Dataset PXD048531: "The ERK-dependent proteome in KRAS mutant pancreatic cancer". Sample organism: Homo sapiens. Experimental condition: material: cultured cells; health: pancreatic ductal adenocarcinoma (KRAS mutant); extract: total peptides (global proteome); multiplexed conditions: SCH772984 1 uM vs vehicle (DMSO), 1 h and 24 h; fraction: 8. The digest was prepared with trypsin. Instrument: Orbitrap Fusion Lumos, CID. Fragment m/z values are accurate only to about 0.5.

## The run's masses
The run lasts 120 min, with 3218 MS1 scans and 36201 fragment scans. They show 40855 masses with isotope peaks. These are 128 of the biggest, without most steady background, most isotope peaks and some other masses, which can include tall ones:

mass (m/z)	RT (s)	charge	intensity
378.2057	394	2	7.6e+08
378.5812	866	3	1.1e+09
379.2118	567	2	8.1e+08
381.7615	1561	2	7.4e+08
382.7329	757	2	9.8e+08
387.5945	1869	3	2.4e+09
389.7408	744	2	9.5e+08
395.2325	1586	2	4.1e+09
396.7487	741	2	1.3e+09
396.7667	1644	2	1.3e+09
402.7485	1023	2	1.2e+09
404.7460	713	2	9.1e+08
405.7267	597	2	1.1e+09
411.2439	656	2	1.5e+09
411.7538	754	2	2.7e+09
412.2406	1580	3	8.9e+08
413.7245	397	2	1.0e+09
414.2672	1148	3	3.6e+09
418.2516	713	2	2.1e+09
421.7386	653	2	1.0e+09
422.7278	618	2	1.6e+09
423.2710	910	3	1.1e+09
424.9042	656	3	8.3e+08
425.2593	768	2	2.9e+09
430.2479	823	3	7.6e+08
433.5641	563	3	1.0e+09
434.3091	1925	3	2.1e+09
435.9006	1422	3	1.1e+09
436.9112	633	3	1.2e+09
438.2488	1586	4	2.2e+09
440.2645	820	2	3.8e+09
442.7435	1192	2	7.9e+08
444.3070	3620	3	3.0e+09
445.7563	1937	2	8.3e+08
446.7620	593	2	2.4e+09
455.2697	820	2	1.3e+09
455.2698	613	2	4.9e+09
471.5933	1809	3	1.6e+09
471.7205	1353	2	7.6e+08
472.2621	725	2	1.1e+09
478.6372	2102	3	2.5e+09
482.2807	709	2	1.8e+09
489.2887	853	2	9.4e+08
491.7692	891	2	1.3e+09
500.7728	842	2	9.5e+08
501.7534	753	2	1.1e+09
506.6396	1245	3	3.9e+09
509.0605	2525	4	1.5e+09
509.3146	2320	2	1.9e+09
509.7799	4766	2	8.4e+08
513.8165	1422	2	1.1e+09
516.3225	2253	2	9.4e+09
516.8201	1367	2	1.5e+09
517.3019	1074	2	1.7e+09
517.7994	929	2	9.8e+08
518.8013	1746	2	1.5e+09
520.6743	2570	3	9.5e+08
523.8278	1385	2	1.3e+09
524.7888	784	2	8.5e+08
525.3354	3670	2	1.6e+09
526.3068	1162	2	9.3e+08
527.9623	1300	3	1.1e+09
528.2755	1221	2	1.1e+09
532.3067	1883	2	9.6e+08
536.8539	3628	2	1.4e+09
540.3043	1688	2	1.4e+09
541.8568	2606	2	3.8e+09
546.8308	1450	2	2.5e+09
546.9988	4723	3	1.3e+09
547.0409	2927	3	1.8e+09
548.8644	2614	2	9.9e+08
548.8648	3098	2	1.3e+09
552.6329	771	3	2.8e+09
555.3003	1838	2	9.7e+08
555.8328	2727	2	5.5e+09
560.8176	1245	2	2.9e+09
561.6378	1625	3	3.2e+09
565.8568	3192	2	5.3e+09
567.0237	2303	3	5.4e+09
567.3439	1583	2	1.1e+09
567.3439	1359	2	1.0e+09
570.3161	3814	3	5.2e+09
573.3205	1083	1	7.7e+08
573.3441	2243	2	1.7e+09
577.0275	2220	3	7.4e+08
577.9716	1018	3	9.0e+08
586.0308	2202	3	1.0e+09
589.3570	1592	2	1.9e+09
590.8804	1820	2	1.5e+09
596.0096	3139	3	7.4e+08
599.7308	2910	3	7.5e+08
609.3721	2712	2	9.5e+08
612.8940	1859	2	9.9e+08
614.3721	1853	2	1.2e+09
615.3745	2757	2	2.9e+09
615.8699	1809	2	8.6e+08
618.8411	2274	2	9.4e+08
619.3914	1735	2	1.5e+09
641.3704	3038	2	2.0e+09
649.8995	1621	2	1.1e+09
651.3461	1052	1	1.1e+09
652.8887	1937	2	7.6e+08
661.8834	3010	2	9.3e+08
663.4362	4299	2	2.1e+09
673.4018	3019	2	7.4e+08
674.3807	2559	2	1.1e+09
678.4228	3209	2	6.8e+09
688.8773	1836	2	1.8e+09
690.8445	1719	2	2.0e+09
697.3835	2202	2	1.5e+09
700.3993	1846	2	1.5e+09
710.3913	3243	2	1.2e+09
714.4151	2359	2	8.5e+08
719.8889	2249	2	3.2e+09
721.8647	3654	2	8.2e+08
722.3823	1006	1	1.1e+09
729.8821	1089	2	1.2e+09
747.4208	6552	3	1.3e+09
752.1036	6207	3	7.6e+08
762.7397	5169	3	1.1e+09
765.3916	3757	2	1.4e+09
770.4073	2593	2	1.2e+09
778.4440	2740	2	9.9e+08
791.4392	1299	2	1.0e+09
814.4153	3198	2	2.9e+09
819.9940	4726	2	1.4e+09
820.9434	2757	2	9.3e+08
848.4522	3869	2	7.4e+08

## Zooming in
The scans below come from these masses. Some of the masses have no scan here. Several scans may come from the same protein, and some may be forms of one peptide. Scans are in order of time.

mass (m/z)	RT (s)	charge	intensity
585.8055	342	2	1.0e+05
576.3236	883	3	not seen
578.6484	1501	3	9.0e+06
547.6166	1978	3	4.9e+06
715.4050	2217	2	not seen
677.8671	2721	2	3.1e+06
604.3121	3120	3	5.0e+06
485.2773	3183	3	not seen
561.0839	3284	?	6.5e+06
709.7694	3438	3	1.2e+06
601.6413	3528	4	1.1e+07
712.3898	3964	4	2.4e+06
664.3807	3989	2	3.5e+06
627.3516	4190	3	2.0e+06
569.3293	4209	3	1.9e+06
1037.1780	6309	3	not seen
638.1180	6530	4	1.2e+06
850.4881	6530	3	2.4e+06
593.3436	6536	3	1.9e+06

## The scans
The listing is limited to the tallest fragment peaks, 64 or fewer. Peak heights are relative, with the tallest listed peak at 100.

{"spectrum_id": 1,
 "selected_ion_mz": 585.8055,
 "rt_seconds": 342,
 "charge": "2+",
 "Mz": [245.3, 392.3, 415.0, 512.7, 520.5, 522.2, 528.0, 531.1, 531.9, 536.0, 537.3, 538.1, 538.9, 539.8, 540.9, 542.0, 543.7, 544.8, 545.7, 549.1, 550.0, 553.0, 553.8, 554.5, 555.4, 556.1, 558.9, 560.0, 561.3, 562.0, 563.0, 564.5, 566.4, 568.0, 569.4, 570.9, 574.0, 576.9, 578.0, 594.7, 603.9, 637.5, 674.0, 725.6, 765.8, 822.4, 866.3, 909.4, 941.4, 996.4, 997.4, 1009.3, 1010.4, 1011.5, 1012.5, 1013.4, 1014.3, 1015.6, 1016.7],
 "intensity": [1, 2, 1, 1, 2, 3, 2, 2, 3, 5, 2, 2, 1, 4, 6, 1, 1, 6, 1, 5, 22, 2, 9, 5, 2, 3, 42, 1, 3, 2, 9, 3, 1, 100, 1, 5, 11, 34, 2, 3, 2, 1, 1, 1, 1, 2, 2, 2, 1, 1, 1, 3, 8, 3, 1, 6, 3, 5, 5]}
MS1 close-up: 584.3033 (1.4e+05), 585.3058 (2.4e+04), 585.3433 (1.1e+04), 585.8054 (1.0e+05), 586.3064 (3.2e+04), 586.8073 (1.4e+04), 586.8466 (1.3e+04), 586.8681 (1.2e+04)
Ion assignments: b1 (392.3), a3 (522.2), b3 (550.0), prec-H2O 2+ (576.9)
Shortlist: {"[TMTpro]-SASSQGSSR": "98%"}
Source protein: Unconventional myosin-X (MYO10, Q9HD67)

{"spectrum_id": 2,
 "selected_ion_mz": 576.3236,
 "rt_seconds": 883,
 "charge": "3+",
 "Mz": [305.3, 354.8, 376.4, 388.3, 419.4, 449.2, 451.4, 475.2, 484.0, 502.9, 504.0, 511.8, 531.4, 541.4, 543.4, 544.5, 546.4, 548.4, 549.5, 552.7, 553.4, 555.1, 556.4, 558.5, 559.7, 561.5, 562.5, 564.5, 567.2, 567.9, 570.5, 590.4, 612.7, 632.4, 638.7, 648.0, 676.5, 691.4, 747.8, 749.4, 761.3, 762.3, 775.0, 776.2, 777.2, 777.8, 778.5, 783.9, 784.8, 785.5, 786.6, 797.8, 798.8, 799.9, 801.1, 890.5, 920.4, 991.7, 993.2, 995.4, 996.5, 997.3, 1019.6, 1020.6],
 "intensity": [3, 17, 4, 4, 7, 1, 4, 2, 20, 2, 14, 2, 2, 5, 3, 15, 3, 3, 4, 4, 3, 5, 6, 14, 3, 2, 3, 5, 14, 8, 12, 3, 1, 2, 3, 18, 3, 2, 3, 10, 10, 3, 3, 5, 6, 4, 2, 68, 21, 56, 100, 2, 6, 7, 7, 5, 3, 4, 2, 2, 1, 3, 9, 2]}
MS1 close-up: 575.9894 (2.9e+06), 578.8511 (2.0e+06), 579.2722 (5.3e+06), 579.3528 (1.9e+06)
Ion assignments: y3 2+ (354.8), b1 (376.4), y4 2+ (419.4), y5 2+ (484.0), y6 2+ (548.4), prec-H2O 3+ (570.5), y2-NH3 (590.4), y8 2+ (676.5), b4 (761.3), b4 13C (762.3), b5 (890.5), b6 (1019.6), b6 13C (1020.6)
Shortlist: {"[TMTpro]-AQQEEETRK[TMTpro]": "99%"}
Source protein: Unconventional myosin-X (MYO10, Q9HD67)

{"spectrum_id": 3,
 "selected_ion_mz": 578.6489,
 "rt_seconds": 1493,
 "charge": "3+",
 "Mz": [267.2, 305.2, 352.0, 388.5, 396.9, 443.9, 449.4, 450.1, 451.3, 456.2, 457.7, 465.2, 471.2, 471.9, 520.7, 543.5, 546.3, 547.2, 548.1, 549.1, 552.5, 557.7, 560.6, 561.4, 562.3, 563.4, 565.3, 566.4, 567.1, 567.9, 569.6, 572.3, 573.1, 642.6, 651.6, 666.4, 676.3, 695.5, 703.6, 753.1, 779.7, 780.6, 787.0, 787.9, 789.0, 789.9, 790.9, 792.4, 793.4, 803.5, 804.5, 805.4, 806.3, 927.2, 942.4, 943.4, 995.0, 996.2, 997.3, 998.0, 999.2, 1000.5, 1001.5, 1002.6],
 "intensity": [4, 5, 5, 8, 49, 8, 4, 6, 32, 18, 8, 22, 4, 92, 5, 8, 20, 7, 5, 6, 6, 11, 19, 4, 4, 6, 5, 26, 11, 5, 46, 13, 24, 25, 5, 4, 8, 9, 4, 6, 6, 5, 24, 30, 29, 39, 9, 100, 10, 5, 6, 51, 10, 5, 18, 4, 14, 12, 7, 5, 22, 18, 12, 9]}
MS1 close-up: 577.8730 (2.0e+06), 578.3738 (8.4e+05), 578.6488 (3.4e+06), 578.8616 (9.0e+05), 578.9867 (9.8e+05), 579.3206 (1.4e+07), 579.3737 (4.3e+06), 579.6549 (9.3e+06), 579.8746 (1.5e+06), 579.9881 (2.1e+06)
Ion assignments: y4 2+ (396.9), y1 (451.3), y5-H2O 2+ (456.2), y5 2+ (465.2), b6 2+ (471.9), b3-NH3 (546.3), b3-NH3 13C (547.2), b3 (563.4), y2 (566.4), b9 2+ (642.6), b4 (676.3), y4 (792.4), y4 13C (793.4), b5 (805.4), b5 13C (806.3), b6 (942.4), b6 13C (943.4)
Shortlist: {"[TMTpro]-SGNIEHPEDK[TMTpro]": "99%"}
Source protein: Alpha-1,3-mannosyl-glycoprotein 4-beta-N-acetylglucosaminyltransferase B (MGAT4B, Q9UQ53)

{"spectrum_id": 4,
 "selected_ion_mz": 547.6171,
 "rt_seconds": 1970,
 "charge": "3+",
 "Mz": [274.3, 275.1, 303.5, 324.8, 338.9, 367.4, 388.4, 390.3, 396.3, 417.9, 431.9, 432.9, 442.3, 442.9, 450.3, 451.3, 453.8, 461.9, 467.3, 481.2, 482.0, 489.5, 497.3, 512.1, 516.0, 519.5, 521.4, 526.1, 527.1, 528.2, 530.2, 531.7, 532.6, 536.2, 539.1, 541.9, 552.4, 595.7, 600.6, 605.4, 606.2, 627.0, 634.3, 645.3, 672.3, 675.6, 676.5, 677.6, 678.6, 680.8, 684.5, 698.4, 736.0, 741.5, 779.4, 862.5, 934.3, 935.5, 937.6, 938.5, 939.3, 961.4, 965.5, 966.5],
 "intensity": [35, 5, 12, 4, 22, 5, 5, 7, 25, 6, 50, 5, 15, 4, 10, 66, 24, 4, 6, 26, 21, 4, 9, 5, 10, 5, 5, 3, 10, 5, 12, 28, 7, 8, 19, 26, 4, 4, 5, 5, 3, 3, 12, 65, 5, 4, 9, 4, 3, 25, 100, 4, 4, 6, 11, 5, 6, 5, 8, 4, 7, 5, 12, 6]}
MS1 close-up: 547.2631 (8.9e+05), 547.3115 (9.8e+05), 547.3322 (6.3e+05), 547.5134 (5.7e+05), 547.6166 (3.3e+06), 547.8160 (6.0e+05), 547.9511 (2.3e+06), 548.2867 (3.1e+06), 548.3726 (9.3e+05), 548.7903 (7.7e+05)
Ion assignments: y2 (274.3), b2 2+ (303.5), b3 2+ (338.9), y6 2+ (390.3), b5 2+ (431.9), b1 (442.3), b6 2+ (481.2), prec-H2O 3+ (541.9), y4 (552.4), b2 (605.4), b8 2+ (627.0), b3 (676.5), b3 13C (677.6), b9 2+ (684.5), y6 (779.4), b5 (862.5), y8 (965.5), y8 13C (966.5)
Shortlist: {"[TMTpro]-HYAGEVQYDVR": "99%"}
Source protein: Unconventional myosin-X (MYO10, Q9HD67)

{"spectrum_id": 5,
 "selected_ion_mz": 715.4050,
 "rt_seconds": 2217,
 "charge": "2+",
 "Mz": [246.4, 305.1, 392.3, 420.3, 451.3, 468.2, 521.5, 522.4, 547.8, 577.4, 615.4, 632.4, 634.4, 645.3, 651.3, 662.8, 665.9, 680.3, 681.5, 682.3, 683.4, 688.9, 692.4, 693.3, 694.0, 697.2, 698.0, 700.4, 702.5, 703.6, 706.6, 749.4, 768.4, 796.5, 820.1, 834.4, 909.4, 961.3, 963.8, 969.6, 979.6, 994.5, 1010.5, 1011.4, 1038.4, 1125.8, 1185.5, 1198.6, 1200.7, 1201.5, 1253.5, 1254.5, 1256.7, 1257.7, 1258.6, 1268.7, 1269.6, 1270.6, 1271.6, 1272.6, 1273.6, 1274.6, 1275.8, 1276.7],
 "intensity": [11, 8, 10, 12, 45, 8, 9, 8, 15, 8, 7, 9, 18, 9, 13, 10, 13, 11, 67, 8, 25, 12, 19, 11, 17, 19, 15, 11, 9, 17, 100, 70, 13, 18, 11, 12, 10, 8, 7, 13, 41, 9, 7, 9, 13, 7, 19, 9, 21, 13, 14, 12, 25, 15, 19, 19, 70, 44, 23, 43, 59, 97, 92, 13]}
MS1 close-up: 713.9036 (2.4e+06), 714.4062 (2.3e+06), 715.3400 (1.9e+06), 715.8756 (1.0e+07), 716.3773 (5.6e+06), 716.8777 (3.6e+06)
Ion assignments: b1 (392.3), y1 (451.3), b3 (634.4), y3 (681.5), prec-H2O 2+ (706.6), b4 (749.4), y4 (796.5), y5 (909.4), b6 (979.6)
Shortlist: {"[TMTpro]-SELDTEK[TMTpro]": "98%"}
Source protein: Tudor domain-containing protein 7 (TDRD7, Q8NHU6)

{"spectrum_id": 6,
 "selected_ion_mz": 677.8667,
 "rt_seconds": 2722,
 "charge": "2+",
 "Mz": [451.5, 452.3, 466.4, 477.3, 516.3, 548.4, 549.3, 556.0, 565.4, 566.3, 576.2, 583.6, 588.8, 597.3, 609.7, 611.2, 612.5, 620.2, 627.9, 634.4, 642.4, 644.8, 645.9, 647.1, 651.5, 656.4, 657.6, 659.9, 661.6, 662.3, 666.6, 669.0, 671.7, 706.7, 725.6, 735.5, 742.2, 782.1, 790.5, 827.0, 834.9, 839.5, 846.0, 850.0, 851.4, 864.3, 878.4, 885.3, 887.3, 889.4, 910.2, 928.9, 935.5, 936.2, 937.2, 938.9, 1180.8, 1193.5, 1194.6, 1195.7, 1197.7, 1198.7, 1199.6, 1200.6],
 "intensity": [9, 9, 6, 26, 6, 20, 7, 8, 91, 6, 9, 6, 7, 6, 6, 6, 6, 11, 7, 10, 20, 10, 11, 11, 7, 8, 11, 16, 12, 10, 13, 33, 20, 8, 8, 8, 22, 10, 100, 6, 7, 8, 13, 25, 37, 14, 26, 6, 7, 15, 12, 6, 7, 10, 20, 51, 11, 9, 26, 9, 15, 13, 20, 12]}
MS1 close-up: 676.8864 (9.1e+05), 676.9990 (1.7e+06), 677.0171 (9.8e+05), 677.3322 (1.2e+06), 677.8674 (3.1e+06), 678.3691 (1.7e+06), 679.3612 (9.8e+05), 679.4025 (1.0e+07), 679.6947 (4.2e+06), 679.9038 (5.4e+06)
Ion assignments: y3 (466.4), b2 (477.3), a3 (548.4), y4 (565.4), y4 13C (566.3), b3 (576.2), prec-H2O 2+ (669.0), b5 (790.5), y7 (878.4), b6 (889.4)
Shortlist: {"[TMTpro]-GDVVDVYQR": "95%"}
Source protein: Alpha-1,3-mannosyl-glycoprotein 4-beta-N-acetylglucosaminyltransferase B (MGAT4B, Q9UQ53)

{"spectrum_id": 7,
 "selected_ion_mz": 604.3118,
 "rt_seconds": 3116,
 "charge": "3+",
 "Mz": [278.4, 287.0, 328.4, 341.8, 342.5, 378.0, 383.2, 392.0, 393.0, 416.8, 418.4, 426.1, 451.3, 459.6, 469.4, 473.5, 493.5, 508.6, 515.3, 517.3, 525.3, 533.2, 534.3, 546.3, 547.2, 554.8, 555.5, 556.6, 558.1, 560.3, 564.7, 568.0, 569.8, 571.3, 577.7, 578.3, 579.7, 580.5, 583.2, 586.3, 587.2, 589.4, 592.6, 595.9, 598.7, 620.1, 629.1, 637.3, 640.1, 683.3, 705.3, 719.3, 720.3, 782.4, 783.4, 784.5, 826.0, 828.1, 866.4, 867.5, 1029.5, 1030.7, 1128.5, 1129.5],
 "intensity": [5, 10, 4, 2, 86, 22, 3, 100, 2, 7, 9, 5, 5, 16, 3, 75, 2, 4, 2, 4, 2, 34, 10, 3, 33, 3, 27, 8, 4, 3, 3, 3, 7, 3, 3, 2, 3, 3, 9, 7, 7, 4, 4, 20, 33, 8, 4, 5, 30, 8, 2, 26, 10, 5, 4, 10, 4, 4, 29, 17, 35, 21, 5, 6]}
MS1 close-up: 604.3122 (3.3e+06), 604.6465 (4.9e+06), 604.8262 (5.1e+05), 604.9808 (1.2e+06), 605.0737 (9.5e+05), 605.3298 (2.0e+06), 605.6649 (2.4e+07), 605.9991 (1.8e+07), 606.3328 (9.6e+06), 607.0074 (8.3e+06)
Ion assignments: b3 2+ (342.5), b4 2+ (392.0), b1 (418.4), b5 2+ (473.5), y4 (533.2), y4 13C (534.3), b6 2+ (547.2), b2 (555.5), b2 13C (556.6), y9 2+ (564.7), y5-H2O (586.3), prec-H2O 3+ (598.7), b8 2+ (640.1), b3 (683.3), y6 (719.3), y6 13C (720.3), b4 (782.4), y7 (866.4), y7 13C (867.5), y8 (1029.5), y8 13C (1030.7), y9 (1128.5)
Shortlist: {"[TMTpro]-LHQVYFDAPTC[Carbamidomethyl]R": "99%"}
Source protein: Synaptophysin (SYP, P08247)

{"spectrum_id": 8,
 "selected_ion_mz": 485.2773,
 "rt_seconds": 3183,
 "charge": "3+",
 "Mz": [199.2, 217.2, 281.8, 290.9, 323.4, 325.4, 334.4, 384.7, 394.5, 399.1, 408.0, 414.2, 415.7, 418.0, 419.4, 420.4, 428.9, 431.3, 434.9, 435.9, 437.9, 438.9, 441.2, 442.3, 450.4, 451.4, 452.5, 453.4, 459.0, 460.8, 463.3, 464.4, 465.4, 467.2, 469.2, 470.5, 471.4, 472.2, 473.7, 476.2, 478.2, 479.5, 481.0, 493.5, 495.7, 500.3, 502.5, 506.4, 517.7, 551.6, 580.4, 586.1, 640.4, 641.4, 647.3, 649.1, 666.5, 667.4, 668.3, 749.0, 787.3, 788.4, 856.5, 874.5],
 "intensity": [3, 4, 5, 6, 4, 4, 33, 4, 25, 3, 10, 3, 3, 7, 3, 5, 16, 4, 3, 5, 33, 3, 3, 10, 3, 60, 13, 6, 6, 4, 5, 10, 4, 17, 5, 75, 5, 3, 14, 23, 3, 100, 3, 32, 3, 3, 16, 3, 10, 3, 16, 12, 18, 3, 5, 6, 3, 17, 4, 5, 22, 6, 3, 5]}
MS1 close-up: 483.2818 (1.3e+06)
Ion assignments: y3 2+ (334.4), b4 2+ (394.5), y4 2+ (408.0), b5-H2O 2+ (428.9), b5 2+ (437.9), y1 (451.4), y1 13C (452.5), prec-H2O 3+ (479.5), b6-H2O 2+ (493.5), b6 2+ (502.5), y2 (580.4), b3 (640.4), b3 13C (641.4), y3 (667.4), y3 13C (668.3), b4 (787.3), b4 13C (788.4), b5 (874.5)
Shortlist: {"[TMTpro]-ATYFSEK[TMTpro]": "95%"}
Source protein: COMM domain-containing protein 7 (COMMD7, Q86VX2)

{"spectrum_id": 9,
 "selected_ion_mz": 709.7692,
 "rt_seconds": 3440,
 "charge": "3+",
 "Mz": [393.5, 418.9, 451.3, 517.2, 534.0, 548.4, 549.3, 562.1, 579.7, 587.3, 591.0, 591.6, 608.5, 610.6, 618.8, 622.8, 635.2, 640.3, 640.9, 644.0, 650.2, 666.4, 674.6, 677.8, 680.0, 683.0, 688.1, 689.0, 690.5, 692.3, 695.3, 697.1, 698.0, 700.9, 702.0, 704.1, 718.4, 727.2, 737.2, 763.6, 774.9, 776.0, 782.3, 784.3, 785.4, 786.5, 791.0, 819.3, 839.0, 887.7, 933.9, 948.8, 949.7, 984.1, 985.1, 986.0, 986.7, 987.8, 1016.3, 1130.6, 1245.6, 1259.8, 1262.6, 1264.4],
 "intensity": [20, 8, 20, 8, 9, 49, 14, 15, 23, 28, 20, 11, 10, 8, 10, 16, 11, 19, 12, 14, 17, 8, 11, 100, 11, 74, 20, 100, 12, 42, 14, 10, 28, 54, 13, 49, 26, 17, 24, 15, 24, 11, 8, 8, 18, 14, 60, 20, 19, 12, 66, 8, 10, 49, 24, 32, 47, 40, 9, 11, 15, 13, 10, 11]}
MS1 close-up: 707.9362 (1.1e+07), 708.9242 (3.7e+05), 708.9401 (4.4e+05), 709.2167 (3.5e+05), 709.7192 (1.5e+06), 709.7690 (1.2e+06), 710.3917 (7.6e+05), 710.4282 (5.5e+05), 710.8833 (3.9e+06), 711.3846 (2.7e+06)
Ion assignments: y1 (451.3), b6 2+ (683.0), y3 (692.3), prec-H2O 3+ (704.1), b7 2+ (718.4), y4 (763.6), b8 2+ (774.9), b9 2+ (839.0), y8 (1262.6)
Shortlist: {"[TMTpro]-K[TMTpro]QQELEALQK[TMTpro]": "99%"}
Source protein: Unconventional myosin-X (MYO10, Q9HD67)

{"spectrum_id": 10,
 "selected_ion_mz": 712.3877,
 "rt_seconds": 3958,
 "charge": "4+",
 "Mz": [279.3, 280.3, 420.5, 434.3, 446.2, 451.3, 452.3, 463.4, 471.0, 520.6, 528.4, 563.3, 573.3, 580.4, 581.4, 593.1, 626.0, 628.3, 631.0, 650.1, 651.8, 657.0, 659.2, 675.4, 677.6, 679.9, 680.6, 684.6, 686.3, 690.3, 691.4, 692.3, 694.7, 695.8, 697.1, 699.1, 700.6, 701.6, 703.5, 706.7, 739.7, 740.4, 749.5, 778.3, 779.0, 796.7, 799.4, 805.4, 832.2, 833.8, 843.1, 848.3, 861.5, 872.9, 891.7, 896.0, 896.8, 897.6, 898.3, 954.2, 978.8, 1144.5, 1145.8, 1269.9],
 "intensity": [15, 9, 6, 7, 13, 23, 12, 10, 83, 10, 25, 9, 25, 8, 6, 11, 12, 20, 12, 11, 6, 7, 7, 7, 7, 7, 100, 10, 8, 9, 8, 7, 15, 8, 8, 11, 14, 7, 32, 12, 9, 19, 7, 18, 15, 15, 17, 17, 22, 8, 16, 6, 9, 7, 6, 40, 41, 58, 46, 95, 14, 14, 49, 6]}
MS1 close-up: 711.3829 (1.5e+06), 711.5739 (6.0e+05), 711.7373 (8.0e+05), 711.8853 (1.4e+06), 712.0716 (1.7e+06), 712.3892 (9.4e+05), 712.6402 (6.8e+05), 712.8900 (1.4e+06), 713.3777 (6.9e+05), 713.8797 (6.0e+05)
Ion assignments: b5 2+ (446.2), y1 (451.3), y3 2+ (471.0), y4 2+ (528.4), b2 (563.3), y5 2+ (593.1), b8 2+ (626.0), y6 2+ (628.3), b9 2+ (675.4), y8 2+ (749.5), b11 2+ (796.7), y16 3+ (805.4), b12 2+ (832.2), b5 (891.7), b13 2+ (896.8), b14 2+ (954.2), y12 2+ (978.8)
Shortlist: {"[TMTpro]-EERGDEVMVELAEN[Deamidated]GK[TMTpro]K[TMTpro]": "98%"}
Source protein: Myosin-10 (MYH10, P35580)

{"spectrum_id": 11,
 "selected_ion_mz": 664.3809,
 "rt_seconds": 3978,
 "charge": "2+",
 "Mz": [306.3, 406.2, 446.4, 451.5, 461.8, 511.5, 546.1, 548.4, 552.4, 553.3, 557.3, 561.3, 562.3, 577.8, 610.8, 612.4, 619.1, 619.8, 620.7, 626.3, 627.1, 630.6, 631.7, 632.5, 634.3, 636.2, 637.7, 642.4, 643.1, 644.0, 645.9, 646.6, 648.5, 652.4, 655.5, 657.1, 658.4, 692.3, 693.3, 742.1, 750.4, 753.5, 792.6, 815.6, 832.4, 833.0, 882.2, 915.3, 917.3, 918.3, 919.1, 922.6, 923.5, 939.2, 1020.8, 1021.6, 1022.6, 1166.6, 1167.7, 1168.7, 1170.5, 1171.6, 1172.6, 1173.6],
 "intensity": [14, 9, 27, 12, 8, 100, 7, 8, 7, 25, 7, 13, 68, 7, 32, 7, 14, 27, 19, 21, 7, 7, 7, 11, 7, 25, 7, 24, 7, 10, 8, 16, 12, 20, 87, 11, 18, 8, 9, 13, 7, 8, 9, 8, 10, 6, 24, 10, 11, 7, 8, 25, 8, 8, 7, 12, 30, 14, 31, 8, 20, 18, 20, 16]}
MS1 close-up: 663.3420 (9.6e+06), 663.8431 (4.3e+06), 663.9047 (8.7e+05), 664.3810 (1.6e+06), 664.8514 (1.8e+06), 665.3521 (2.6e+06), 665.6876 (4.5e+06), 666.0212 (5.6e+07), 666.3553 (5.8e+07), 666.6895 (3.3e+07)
Ion assignments: b1 (406.2), y4 (446.4), y8 2+ (461.8), y5-H2O (557.3), a3 (612.4), prec-H2O 2+ (655.5), b4 (753.5), y8 (922.6), y8 13C (923.5), b7-H2O (1022.6)
Shortlist: {"[TMTpro]-TSFLEGTLR": "95%"}
Source protein: Unconventional myosin-X (MYO10, Q9HD67)

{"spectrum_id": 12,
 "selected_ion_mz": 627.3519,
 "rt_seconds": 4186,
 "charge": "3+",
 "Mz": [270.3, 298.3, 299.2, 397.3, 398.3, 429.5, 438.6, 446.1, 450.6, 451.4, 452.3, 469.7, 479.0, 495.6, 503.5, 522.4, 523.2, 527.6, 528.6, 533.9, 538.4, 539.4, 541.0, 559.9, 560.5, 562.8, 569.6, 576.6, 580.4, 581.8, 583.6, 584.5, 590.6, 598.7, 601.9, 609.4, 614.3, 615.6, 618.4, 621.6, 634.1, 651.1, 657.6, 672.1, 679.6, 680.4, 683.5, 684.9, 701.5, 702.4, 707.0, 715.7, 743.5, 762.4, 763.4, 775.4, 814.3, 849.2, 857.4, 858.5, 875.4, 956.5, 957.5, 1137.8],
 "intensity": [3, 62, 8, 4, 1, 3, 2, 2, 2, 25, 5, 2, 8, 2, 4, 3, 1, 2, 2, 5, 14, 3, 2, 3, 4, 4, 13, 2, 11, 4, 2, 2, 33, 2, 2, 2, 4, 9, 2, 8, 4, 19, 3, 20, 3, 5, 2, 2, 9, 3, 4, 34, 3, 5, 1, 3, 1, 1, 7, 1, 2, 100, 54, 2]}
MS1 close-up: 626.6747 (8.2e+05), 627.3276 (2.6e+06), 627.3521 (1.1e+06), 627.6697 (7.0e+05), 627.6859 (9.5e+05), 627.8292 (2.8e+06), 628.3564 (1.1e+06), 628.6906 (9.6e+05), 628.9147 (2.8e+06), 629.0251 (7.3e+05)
Ion assignments: y1 (451.4), y1 13C (452.3), b6 2+ (533.9), y2 (538.4), y2 13C (539.4), b7 2+ (590.6), prec-H2O 3+ (621.6), b8 2+ (672.1), y3-H2O (683.5), y3 (701.5), y3 13C (702.4), b9 2+ (715.7), b4 (775.4)
Shortlist: {"[TMTpro]-NENIYQIYSK[TMTpro]": "85%"}
Source protein: Probable C-mannosyltransferase DPY19L4 (DPY19L4, Q7Z388)

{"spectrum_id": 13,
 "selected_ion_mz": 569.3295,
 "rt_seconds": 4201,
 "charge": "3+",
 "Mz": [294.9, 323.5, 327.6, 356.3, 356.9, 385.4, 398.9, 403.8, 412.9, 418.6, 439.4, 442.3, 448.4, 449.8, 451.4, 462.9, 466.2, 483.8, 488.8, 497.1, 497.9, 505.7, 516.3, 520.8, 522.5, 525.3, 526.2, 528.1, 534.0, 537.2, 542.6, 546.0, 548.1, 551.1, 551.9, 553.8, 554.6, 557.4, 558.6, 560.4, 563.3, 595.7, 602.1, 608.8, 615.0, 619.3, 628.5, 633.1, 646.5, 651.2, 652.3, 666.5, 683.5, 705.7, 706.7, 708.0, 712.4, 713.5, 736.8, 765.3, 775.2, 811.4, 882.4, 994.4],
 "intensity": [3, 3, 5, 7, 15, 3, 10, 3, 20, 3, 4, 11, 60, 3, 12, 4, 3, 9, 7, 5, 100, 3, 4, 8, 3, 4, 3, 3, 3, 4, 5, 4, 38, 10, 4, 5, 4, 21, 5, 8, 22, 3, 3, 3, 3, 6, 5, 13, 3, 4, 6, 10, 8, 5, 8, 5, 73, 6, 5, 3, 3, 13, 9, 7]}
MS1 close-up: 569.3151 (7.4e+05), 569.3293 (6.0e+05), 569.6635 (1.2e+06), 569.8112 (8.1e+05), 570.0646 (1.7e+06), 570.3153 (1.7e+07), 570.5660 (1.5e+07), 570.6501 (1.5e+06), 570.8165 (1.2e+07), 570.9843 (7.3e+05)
Ion assignments: y6 2+ (356.9), b5 2+ (412.9), b1 (442.3), b6 2+ (448.4), b7 2+ (497.9), y4 (516.3), prec-H2O 3+ (563.3), y12 2+ (633.1), y6 (712.4), y6 13C (713.5), y7 (811.4), y8 (882.4), b7 (994.4)
Shortlist: {"[TMTpro]-HPDGIAVPVMLPR": "99%"}
Source protein: tRNA (carboxymethyluridine(34)-5-O)-methyltransferase ALKBH8 (ALKBH8, Q96BT7)

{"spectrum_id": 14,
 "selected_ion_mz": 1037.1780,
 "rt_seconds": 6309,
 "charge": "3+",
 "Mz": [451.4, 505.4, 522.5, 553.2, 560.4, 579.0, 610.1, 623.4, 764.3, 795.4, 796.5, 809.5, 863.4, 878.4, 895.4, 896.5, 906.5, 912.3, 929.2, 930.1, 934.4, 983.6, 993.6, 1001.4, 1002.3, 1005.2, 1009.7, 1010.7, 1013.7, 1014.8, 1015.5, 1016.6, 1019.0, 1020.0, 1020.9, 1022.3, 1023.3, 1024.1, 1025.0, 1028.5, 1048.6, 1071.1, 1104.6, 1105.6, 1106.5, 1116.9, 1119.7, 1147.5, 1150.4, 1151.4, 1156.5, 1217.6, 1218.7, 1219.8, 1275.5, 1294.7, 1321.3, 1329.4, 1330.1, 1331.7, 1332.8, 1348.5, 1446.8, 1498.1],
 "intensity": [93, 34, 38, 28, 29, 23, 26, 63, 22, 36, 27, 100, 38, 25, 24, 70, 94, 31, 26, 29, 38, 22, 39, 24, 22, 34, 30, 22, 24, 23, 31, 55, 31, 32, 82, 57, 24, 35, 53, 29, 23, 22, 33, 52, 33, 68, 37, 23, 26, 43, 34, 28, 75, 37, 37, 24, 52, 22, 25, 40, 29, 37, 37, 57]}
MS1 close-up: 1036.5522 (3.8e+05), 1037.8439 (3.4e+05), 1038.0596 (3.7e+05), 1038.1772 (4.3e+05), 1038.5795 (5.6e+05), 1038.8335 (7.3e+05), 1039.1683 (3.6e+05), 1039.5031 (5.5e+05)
Ion assignments: y1 (451.4), b2 or y7 2+ (505.4), y2 (522.5), b9 2+ (560.4), y8 2+ (579.0), y3 (623.4), b5 (764.3), y5 (809.5), b6 (863.4), y6 (896.5), b7 (934.4), y7 (1009.7), y7 13C (1010.7), b8 (1048.6), b9 (1119.7), b20 2+ (1151.4), y8 (1156.5), b10 (1218.7), b10 13C (1219.8), b24-H2O 2+ (1321.3), b24 2+ (1330.1), b11 (1331.7), b11 13C (1332.8), b12 (1446.8)
Shortlist: {"[TMTpro]-AEGSDVANAVLDGADC[Trioxidation]IM[Oxidation]LSGETAK[TMTpro]": "80%"}
Source protein: Pyruvate kinase PKM (PKM, P14618), if the peptide is right

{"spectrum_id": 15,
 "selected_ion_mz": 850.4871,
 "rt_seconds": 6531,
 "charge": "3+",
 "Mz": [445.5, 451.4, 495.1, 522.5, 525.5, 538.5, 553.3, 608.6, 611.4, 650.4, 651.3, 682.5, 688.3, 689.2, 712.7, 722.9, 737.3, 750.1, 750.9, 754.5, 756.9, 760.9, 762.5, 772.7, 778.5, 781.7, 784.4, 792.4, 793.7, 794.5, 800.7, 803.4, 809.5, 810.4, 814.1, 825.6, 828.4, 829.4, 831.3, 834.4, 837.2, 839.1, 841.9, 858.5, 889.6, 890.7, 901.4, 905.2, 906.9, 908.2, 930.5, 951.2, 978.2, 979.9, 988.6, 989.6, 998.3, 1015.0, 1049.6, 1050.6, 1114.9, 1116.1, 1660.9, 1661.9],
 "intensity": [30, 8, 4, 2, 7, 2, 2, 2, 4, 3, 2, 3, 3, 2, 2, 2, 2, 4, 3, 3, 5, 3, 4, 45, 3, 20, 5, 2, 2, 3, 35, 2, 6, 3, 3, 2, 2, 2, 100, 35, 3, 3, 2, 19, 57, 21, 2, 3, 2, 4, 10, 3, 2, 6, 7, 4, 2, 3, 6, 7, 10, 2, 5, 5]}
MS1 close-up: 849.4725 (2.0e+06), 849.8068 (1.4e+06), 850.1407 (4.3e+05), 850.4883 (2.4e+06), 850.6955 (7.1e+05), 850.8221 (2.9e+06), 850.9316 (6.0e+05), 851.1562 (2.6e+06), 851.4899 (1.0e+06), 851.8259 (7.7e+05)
Ion assignments: y5 2+ (445.5), y1 (451.4), b9 2+ (608.6), b12-H2O 2+ (772.7), b12 2+ (781.7), y4 (792.4), b13 2+ (831.3), y5 (889.6), y5 13C (890.7), y6 (988.6), y6 13C (989.6), b13 (1660.9), b13 13C (1661.9)
Shortlist: {"[TMTpro]-LGTLVLNSLC[Carbamidomethyl]SVVPPDEK[TMTpro]": "90%"}
Source protein: Unconventional myosin-X (MYO10, Q9HD67)

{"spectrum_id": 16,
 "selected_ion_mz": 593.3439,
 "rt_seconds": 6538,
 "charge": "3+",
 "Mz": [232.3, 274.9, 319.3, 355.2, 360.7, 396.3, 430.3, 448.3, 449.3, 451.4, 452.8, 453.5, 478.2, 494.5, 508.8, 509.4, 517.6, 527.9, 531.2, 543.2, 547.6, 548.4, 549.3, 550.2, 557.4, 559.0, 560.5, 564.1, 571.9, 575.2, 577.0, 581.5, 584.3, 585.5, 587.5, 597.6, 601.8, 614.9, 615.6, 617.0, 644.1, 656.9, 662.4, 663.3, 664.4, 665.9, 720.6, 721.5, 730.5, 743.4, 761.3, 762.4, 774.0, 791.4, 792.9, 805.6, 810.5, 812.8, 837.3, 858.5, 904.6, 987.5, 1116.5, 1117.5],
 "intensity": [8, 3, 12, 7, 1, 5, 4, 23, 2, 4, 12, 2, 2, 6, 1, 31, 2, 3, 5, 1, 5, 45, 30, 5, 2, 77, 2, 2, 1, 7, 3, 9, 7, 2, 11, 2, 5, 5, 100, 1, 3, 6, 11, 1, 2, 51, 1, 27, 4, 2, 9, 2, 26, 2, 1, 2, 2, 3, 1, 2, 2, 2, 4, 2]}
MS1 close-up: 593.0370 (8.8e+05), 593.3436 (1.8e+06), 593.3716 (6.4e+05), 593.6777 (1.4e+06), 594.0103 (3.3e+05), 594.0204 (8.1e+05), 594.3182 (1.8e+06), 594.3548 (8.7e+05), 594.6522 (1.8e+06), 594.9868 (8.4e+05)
Ion assignments: y2 (232.3), y3 (319.3), y4-H2O (430.3), y4 (448.3), y4 13C (449.3), b6 2+ (452.8), y9 2+ (494.5), b7 2+ (509.4), b8 2+ (559.0), b2-H2O (560.5), prec-H2O 3+ (587.5), b9 2+ (615.6), y6 (662.4), y6 13C (663.3), b10 2+ (665.9), b11-H2O 2+ (721.5), b11 2+ (730.5), y7 (761.3), y7 13C (762.4), b12 2+ (774.0), b5 (791.4)
Shortlist: {"[TMTpro]-C[Carbamidomethyl]LAAALIVLTESGR": "99%"}
Source protein: a variant or close relative of Pyruvate kinase PKM (PKM, P14618)

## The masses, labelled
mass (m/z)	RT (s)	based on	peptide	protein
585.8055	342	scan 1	[TMTpro]-SASSQGSSR	MYO10
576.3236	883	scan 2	[TMTpro]-AQQEEETRK[TMTpro]	MYO10
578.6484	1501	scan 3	[TMTpro]-SGNIEHPEDK[TMTpro]	MGAT4B
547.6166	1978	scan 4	[TMTpro]-HYAGEVQYDVR	MYO10
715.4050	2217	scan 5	[TMTpro]-SELDTEK[TMTpro]	TDRD7
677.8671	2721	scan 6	[TMTpro]-GDVVDVYQR	MGAT4B
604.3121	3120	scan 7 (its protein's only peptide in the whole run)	[TMTpro]-LHQVYFDAPTC[Carbamidomethyl]R	SYP (rests on one peptide)
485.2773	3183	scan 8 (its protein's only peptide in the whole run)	[TMTpro]-ATYFSEK[TMTpro]	COMMD7 (rests on one peptide)
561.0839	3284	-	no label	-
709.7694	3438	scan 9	[TMTpro]-K[TMTpro]QQELEALQK[TMTpro]	MYO10
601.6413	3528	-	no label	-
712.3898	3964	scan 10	[TMTpro]-EERGDEVMVELAEN[Deamidated]GK[TMTpro]K[TMTpro]	MYH10
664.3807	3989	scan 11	[TMTpro]-TSFLEGTLR	MYO10
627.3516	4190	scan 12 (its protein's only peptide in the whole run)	[TMTpro]-NENIYQIYSK[TMTpro]	DPY19L4 (rests on one peptide)
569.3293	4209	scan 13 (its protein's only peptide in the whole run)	[TMTpro]-HPDGIAVPVMLPR	ALKBH8 (rests on one peptide)
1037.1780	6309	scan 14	[TMTpro]-AEGSDVANAVLDGADC[Trioxidation]IM[Oxidation]LSGETAK[TMTpro] (uncertain)	PKM, if the peptide is right
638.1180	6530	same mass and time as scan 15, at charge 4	[TMTpro]-LGTLVLNSLC[Carbamidomethyl]SVVPPDEK[TMTpro]	MYO10
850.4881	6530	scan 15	[TMTpro]-LGTLVLNSLC[Carbamidomethyl]SVVPPDEK[TMTpro]	MYO10
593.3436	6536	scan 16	[TMTpro]-C[Carbamidomethyl]LAAALIVLTESGR	a variant or close relative of PKM

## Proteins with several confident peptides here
- Scans 1, 2, 4, 9, 11 and 15: 6 peptides of Unconventional myosin-X (MYO10, Q9HD67). These scans cover residues 548-558, 850-867, 1439-1456, 1882-1890 and 2050-2058 of its 2058 residues.
- Scans 3 and 6: 2 peptides of Alpha-1,3-mannosyl-glycoprotein 4-beta-N-acetylglucosaminyltransferase B (MGAT4B, Q9UQ53). These scans cover residues 33-41 and 453-462 of its 548 residues.